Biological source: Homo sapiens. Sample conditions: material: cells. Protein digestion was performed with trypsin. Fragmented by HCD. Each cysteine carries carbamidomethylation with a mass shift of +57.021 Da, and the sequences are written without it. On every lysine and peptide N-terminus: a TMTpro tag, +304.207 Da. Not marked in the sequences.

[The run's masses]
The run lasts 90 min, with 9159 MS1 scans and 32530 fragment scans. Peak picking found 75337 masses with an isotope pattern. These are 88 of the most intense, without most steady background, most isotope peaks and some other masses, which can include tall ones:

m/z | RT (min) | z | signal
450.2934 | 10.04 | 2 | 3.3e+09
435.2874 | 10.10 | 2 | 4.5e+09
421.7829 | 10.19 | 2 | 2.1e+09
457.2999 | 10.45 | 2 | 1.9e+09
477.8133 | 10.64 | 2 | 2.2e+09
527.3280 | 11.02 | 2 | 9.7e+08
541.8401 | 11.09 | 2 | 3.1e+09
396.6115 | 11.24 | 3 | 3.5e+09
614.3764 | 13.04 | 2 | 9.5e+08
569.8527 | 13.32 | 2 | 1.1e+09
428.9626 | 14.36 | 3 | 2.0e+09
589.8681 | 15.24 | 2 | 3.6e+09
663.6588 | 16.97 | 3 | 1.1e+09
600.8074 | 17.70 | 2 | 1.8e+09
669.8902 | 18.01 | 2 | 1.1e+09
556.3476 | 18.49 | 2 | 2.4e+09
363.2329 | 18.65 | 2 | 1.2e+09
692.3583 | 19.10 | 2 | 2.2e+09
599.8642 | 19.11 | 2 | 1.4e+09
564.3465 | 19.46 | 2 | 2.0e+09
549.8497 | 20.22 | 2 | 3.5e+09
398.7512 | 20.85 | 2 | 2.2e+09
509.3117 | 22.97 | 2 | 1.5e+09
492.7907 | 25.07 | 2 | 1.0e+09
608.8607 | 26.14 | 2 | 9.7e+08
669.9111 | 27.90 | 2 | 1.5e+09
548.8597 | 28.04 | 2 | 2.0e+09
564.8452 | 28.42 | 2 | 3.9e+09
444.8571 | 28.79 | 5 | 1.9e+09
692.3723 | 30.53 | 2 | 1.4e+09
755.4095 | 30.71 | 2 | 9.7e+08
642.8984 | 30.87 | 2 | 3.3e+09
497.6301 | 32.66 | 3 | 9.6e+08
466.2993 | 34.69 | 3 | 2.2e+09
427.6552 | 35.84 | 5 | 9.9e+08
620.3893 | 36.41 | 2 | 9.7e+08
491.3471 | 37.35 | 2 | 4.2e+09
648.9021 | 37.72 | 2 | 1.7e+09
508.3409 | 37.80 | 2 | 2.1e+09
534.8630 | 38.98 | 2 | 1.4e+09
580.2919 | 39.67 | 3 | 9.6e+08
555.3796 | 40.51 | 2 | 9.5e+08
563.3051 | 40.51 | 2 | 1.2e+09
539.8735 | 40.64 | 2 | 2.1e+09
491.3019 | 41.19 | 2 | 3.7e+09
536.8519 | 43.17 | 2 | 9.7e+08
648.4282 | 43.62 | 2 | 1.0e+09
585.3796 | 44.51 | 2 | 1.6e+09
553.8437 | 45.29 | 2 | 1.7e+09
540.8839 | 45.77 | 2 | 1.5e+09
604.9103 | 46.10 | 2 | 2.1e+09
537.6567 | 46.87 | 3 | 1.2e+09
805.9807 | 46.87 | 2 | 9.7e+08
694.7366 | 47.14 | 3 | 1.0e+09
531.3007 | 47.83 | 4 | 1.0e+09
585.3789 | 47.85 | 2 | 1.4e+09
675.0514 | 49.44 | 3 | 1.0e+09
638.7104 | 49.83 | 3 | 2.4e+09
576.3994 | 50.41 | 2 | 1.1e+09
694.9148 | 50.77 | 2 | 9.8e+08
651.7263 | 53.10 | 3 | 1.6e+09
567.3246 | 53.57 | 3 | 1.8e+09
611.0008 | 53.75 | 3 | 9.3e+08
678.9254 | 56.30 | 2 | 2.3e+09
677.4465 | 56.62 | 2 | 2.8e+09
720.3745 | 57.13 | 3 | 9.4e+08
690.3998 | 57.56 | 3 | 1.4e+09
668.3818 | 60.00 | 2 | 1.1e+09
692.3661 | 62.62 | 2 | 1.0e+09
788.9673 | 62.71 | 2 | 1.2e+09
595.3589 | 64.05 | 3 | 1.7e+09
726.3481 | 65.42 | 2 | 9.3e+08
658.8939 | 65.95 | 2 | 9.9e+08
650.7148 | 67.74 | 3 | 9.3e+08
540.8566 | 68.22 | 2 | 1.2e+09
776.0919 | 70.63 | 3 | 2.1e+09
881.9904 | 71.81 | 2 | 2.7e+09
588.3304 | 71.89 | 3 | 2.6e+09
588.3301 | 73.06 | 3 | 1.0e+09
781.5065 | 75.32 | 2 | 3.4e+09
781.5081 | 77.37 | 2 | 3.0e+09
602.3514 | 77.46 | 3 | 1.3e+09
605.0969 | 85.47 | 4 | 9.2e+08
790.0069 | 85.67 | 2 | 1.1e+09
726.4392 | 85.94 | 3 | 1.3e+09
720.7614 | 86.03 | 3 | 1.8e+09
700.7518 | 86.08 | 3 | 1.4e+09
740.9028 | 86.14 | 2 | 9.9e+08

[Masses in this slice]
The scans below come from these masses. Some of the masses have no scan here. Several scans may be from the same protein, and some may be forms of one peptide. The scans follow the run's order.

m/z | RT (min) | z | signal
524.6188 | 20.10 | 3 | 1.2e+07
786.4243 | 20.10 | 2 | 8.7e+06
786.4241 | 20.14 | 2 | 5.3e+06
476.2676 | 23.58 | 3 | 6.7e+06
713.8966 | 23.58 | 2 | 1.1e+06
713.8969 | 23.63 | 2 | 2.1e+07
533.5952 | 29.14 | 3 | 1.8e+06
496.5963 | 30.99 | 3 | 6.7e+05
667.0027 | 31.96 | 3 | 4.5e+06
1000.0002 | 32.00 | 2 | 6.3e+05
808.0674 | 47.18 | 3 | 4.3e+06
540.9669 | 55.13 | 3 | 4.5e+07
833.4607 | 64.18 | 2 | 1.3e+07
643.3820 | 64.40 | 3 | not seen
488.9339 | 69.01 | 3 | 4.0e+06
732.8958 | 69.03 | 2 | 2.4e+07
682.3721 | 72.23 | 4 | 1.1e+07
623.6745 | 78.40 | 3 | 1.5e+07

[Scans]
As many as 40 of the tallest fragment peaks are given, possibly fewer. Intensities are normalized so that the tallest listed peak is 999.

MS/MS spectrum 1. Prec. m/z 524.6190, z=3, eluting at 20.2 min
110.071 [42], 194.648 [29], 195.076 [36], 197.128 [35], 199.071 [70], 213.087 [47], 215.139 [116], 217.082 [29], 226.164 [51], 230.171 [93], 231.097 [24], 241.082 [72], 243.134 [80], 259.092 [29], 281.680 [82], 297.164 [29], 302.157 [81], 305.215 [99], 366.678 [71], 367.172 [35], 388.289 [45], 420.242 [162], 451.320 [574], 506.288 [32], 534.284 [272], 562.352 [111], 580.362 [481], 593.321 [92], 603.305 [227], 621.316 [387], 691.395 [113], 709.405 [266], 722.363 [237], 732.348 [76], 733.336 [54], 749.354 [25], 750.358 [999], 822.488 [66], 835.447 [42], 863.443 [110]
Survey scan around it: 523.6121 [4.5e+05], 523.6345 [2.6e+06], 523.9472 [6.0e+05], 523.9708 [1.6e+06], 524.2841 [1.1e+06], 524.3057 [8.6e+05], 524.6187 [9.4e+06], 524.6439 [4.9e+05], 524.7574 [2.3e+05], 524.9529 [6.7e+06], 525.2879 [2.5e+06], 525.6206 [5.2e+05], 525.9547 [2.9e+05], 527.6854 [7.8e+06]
Ion assignments:
- 451.32: y1 +K
- 226.16: y1(2+)
- 580.36: y2 +E
- 709.41: y3 +E
- 822.49: y4 +L
- 420.24: b1 +D
- 534.28: b2 +N
- 621.32: b3 +S
- 750.36: b4 +E
- 863.44: b5 +L
- 562.35: y2-H2O
- 281.68: y2-H2O(2+)
- 691.40: y3-H2O
- 603.31: b3-H2O
- 732.35: b4-H2O
- 733.34: b4-NH3
- 506.29: a2
- 593.32: a3
- 722.36: a4
- 835.45: a5
- 199.07: SE-H2O internal
- 215.14: EL-CO internal
- 217.08: SE internal
- 231.10: EE-CO internal
- 241.08: EE-H2O internal
- 243.13: EL internal
- 259.09: EE internal
- 305.22: cleaved tag
Top hit: DNSELEEK 99%

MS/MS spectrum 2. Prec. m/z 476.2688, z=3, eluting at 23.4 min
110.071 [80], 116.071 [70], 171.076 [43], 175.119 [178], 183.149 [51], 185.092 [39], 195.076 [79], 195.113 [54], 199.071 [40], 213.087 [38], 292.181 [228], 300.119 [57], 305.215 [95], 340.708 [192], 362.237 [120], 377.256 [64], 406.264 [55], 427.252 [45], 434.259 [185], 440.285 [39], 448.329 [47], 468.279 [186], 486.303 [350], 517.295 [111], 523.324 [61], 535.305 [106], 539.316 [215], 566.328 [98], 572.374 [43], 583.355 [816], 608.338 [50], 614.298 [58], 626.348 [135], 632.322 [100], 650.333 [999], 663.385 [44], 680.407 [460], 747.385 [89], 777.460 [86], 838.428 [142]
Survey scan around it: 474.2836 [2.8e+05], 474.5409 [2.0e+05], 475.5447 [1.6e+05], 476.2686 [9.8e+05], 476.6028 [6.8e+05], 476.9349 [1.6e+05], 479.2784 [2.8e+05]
Ion assignments:
- 175.12: y1 +R
- 486.30: y4 +PLT
- 583.36: y5 +P
- 292.18: y5(2+)
- 680.41: y6 +P
- 340.71: y6(2+)
- 777.46: y7 +P
- 434.26: b1 +E
- 535.31: b2 +T
- 650.33: b3 +D
- 747.39: b4 +P
- 566.33: y5-NH3
- 663.39: y6-NH3
- 517.30: b2-H2O
- 632.32: b3-H2O
- 406.26: a1
- 185.09: DP-CO internal
- 195.11: PP internal
- 213.09: DP internal
- 305.22: cleaved tag
Top hit: ETDPPPPLTR 99%

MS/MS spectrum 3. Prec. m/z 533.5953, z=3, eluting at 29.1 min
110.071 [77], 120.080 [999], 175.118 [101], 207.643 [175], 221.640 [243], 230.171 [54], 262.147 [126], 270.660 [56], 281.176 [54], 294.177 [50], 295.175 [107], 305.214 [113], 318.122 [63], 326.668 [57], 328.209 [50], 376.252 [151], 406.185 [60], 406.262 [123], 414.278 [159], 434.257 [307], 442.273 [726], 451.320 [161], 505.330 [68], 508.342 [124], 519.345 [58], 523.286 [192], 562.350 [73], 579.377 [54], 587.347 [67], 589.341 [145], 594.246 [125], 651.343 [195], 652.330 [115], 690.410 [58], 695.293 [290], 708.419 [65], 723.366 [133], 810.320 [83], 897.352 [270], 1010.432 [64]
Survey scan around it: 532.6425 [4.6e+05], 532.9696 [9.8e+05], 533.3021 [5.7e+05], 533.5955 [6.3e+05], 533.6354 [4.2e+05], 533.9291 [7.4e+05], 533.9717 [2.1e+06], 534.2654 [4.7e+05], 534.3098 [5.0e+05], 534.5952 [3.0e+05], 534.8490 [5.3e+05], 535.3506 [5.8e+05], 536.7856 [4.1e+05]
Ion assignments:
- 175.12: y1 +R
- 406.19: y3 +AC
- 594.25: y5 +GM
- 695.29: y6 +T
- 810.32: y7 +D
- 897.35: y8 +S
- 1010.43: y9 +L
- 442.27: b1 +H
- 221.64: b1(2+)
- 589.34: b2 +F
- 295.18: b2(2+)
- 318.12: y2-NH3
- 414.28: a1
- 110.07: Imm-H
- 120.08: Imm-F
- 305.21: cleaved tag
Top hit: HFLSDTGMACR 99%

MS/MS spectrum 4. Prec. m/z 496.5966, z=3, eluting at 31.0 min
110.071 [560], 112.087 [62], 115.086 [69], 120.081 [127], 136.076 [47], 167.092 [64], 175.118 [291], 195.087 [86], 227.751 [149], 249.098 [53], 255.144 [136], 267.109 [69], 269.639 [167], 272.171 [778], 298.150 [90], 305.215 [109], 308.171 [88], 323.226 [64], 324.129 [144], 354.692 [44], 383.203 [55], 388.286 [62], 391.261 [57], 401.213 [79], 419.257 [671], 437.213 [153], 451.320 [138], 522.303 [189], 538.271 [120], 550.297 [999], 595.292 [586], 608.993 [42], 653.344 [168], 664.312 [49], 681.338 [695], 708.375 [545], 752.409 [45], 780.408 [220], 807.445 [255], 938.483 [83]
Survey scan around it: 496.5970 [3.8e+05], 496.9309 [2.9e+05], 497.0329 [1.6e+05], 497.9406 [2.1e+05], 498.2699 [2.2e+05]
Ion assignments:
- 175.12: y1 +R
- 272.17: y2 +P
- 401.21: y3 +E
- 538.27: y4 +H
- 269.64: y4(2+)
- 595.29: y5 +G
- 298.15: y5(2+)
- 708.38: y6 +L
- 354.69: y6(2+)
- 807.45: y7 +V
- 938.48: y8 +M
- 419.26: b1 +N
- 550.30: b2 +M
- 681.34: b3 +M
- 780.41: b4 +V
- 255.14: y2-NH3
- 383.20: y3-H2O
- 664.31: b3-NH3
- 391.26: a1
- 522.30: a2
- 653.34: a3
- 752.41: a4
- 167.09: GH-CO internal
- 195.09: GH internal
- 249.10: HE-H2O internal
- 267.11: HE internal
- 308.17: LGH internal
- 324.13: GHE internal
- 437.21: LGHE internal
- 110.07: Imm-H
- 112.09: Imm-R-NH3
- 305.22: cleaved tag
Top hit: NMMVLGHEPR 99%

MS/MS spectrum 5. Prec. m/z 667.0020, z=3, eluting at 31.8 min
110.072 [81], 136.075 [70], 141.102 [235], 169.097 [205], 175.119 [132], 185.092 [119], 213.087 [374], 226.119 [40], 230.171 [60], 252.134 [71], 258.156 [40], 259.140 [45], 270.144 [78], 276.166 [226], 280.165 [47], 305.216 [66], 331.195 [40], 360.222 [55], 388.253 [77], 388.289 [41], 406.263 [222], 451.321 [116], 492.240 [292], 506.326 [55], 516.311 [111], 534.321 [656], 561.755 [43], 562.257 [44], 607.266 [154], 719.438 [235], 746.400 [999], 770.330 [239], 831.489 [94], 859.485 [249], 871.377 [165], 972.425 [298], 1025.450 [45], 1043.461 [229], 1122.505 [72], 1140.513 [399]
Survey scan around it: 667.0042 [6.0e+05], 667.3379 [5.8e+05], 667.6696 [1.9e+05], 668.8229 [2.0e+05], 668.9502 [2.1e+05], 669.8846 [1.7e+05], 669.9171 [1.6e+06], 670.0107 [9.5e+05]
Ion assignments:
- 175.12: y1 +R
- 276.17: y2 +T
- 492.24: y4 +SE
- 607.27: y5 +D
- 770.33: y6 +Y
- 871.38: y7 +T
- 972.43: y8 +T
- 1043.46: y9 +A
- 1140.51: y10 +P
- 406.26: b1 +T
- 534.32: b2 +Q
- 746.40: b4 +PD
- 859.49: b5 +L
- 258.16: y2-H2O
- 259.14: y2-NH3
- 1025.45: y9-H2O
- 1122.51: y10-H2O
- 561.76: y10-H2O(2+)
- 516.31: b2-H2O
- 506.33: a2
- 831.49: a5
- 141.10: PA-CO internal
- 169.10: PA internal
- 185.09: PD-CO internal
- 213.09: PD internal
- 226.12: QP internal
- 252.13: PAT-H2O internal
- 270.14: PAT internal
- 136.08: Imm-Y
- 305.22: cleaved tag
- 562.26: y10-H2O(2+)+i
Top hit: TQPDLPATTYDSETR 99%

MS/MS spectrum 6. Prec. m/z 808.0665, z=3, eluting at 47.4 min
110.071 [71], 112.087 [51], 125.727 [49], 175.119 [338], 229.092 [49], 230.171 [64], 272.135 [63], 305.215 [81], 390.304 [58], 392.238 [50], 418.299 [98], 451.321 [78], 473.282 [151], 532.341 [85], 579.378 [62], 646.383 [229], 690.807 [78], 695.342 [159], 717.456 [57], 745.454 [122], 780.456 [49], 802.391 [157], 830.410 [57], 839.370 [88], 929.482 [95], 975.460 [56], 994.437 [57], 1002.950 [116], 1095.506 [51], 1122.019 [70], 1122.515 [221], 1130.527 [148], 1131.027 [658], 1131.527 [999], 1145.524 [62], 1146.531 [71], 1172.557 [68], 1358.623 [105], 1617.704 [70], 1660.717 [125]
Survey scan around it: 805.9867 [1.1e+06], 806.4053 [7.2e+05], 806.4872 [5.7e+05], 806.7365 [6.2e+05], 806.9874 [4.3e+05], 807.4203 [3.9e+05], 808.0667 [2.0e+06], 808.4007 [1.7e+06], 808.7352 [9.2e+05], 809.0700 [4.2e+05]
Ion assignments:
- 175.12: y1 +R
- 473.28: y4 +LAN
- 830.41: y7 +NNE
- 929.48: y8 +V
- 1172.56: y10 +NE
- 1358.62: y12 +GE
- 839.37: y15(2+) +PAE(na)
- 1002.95: y18(2+) +NNV
- 418.30: b1 +I
- 532.34: b2 +N
- 646.38: b3 +N
- 745.45: b4 +V
- 272.14: y2-NH3
- 1660.72: y15-NH3
- 994.44: y18-NH3(2+)
- 390.30: a1
- 717.46: a4
- 802.39: p-NH3(3+)
- 112.09: Imm-R-NH3
- 305.22: cleaved tag
Top hit: INNVPAEGENEVNNELANR + a sodium ion in place of a proton (+21.982 Da) (site open) 90%

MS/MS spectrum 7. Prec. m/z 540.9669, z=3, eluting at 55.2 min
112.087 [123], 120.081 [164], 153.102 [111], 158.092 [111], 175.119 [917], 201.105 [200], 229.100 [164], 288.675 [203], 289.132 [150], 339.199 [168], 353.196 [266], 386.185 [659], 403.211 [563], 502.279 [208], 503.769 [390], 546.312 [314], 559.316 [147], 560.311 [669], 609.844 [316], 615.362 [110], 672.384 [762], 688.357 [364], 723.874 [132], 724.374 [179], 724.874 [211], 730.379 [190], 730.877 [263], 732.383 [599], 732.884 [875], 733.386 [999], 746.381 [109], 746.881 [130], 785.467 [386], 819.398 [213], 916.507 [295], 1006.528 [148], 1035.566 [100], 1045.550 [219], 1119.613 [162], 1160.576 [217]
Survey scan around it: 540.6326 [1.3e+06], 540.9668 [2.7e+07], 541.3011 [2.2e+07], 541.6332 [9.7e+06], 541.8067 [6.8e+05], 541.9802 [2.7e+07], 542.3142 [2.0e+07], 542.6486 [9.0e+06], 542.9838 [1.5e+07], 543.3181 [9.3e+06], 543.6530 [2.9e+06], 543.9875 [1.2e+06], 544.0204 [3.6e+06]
Ion assignments:
- 175.12: y1 +R
- 403.21: y3 +PM
- 502.28: y4 +V
- 615.36: y5 +L
- 672.38: y6 +G
- 785.47: y7 +L
- 916.51: y8 +M
- 1045.55: y9 +E
- 1160.58: y10 +D
- 288.68: b2(2+) +RD
- 353.20: b3(2+) +E
- 1006.53: b6 +MLG
- 503.77: b6(2+)
- 1119.61: b7 +L
- 560.31: b7(2+)
- 609.84: b8(2+) +V
- 158.09: y1-NH3
- 289.13: y2-NH3
- 386.19: y3-NH3
- 559.32: b2-NH3
- 688.36: b3-NH3
- 819.40: b4-NH3
- 201.11: PM-CO internal
- 229.10: PM internal
- 112.09: Imm-R-NH3
Top hit: RDEMLGLVPMR 99%

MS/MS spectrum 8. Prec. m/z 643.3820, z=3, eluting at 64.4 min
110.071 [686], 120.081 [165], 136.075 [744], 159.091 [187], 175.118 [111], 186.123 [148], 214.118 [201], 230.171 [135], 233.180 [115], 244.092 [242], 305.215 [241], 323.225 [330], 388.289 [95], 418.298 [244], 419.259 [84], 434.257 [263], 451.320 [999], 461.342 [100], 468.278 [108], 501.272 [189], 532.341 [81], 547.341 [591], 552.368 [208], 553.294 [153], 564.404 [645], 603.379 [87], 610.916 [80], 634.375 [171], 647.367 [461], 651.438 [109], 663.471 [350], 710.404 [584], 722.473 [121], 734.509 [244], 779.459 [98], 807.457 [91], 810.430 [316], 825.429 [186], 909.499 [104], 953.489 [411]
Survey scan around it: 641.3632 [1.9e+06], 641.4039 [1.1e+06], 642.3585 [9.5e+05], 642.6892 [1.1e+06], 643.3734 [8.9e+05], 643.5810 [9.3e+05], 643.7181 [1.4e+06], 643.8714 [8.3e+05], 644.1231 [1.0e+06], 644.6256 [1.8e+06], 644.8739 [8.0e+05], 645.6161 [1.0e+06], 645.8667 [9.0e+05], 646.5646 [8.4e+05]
Ion assignments:
- 451.32: y1 +K
- 564.40: y2 +L
- 663.47: y3 +V
- 434.26: b1 +E
- 547.34: b2 +I
- 710.40: b3 +Y
- 825.43: b4 +N(deam)
- 953.49: b5 +Q
- 186.12: VN-CO internal
- 214.12: VN internal
- 244.09: N(deam)Q internal
- 136.08: Imm-Y
- 305.22: cleaved tag
Top hit: EIYN(deam)QVNVVLK 98%

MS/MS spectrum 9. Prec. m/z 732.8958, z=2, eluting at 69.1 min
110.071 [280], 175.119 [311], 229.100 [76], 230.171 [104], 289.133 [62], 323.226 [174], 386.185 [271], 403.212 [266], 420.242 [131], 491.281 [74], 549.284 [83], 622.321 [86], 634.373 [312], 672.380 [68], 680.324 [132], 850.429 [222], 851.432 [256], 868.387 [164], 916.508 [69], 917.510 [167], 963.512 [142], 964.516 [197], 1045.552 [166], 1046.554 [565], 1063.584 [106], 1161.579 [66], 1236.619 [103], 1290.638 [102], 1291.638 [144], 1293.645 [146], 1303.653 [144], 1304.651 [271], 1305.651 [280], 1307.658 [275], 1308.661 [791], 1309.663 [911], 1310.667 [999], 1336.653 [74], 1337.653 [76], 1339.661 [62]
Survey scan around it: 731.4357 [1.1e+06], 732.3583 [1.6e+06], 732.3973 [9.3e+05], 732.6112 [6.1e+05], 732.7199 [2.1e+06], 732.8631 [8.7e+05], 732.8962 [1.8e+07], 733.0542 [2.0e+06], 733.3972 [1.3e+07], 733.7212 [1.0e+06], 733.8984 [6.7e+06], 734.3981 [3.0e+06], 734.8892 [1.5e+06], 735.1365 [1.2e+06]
Compared with scan 7, the neutral mass is about 156.10 Da lighter. Shared peaks include scan 7's y1, y3, y6, y8 and y9. Shifted by that mass: scan 7's b6 to 850.43 (b5 here), b7 to 963.51 (b6 here).
Ion assignments:
- 175.12: y1 +R
- 403.21: y3 +PM
- 672.38: y6 +GLV
- 916.51: y8 +ML
- 1045.55: y9 +E
- 420.24: b1 +D
- 549.28: b2 +E
- 680.32: b3 +M
- 850.43: b5 +LG
- 963.51: b6 +L
- 289.13: y2-NH3
- 386.19: y3-NH3
Top hit: DEMLGLVPMR 99%

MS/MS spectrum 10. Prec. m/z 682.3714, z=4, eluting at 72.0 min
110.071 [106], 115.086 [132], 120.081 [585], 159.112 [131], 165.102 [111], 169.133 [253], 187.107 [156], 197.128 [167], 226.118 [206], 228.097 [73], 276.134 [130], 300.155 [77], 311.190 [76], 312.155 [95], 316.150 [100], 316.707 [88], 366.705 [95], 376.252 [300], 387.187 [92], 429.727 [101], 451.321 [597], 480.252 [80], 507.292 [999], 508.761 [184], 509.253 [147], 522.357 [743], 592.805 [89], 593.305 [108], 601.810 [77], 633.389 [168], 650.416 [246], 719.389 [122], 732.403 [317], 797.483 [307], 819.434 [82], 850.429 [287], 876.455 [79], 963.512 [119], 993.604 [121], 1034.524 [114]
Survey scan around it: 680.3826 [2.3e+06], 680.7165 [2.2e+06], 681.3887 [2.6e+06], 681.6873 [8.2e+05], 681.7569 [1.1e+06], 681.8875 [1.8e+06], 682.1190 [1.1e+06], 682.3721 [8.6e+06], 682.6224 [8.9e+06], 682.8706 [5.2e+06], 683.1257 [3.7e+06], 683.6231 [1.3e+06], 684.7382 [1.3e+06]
Ion assignments:
- 451.32: y1 +K
- 522.36: y2 +A
- 650.42: y3 +Q
- 797.48: y4 +F
- 993.60: y6 +PV
- 376.25: b1 +A
- 507.29: b2 +M
- 732.40: b4 +PQ
- 819.43: b5 +S
- 876.46: b6 +G
- 1034.52: b8 +TG
- 633.39: y3-NH3
- 159.11: VS-CO internal
- 169.13: PV-CO internal
- 187.11: VS internal
- 197.13: PV internal
- 226.12: PQ internal
- 276.13: FQ internal
- 300.16: VEA internal
- 312.16: VDP internal
- 316.15: SVE internal
- 387.19: SVEA internal
- 120.08: Imm-F
Top hit: AMPQSGTGVSVEAVDPVFQAK 99%

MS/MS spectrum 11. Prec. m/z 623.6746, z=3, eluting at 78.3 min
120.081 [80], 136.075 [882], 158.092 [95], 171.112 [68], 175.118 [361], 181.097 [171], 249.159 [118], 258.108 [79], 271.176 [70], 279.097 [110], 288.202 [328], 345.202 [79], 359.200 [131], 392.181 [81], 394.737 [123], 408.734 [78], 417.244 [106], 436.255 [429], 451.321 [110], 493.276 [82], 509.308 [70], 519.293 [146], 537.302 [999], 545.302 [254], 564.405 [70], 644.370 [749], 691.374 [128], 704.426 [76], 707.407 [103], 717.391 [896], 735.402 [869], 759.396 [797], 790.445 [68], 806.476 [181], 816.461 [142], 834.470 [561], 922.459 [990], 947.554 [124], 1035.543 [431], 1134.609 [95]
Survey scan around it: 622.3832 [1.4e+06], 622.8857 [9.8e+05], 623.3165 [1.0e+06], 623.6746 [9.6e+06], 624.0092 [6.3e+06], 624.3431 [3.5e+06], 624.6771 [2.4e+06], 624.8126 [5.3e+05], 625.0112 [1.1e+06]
Ion assignments:
- 175.12: y1 +R
- 288.20: y2 +L
- 417.24: y3 +E
- 545.30: y4 +Q
- 644.37: y5 +V
- 759.40: y6 +D
- 922.46: y7 +Y
- 1035.54: y8 +L
- 1134.61: y9 +V
- 436.26: b1 +M
- 537.30: b2 +T
- 735.40: b4 +PT
- 834.47: b5 +V
- 947.55: b6 +L
- 158.09: y1-NH3
- 271.18: y2-NH3
- 519.29: b2-H2O
- 816.46: b5-H2O
- 509.31: a2
- 707.41: a4
- 806.48: a5
- 258.11: QE internal
- 279.10: YD internal
- 392.18: LYD internal
- 136.08: Imm-Y
Top hit: MTPTVLYDVQELR 99%

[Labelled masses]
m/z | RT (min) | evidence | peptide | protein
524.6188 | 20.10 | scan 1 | DNSELEEK | RAD50
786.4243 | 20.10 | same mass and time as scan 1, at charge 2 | DNSELEEK | RAD50
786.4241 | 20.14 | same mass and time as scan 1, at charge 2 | DNSELEEK | RAD50
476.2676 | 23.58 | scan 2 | ETDPPPPLTR | ITPRID2
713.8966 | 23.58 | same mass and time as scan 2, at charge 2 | ETDPPPPLTR | ITPRID2
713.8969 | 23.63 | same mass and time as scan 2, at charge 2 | ETDPPPPLTR | ITPRID2
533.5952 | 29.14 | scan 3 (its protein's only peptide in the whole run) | HFLSDTGMACR | NT5DC1 (rests on one peptide)
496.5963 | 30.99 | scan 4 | NMMVLGHEPR | PSMD14
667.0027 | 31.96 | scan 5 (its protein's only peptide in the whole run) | TQPDLPATTYDSETR | RFWD3 (rests on one peptide)
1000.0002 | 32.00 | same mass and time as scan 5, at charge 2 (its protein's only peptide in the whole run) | TQPDLPATTYDSETR | RFWD3 (rests on one peptide)
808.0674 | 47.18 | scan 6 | INNVPAEGENEVNNELANR and a sodium ion in place of a proton (+21.982 Da), position not fixed by the fragments | CYRIB
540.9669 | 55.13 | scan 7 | RDEMLGLVPMR | RAD50
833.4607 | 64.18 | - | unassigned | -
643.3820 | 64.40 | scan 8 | EIYN(deam)QVNVVLK | CYRIB
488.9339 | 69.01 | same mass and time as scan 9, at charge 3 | DEMLGLVPMR | RAD50
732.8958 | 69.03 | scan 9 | DEMLGLVPMR | RAD50
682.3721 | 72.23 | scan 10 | AMPQSGTGVSVEAVDPVFQAK | PSMD14
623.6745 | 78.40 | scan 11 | MTPTVLYDVQELR | ANXA4

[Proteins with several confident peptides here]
- Scans 1, 7 and 9: 3 peptides of DNA repair protein RAD50 (RAD50, Q92878). These scans cover residues 285-292 and 726-736 of its 1312 residues.
- Scans 4 and 10: 2 peptides of 26S proteasome non-ATPase regulatory subunit 14 (PSMD14, O00487). These scans cover residues 74-94 and 166-175 of its 310 residues.
- Scans 6 and 8: 2 peptides of CYFIP-related Rac1 interactor B (CYRIB, Q9NUQ9). These scans cover residues 34-44 and 168-186 of its 324 residues.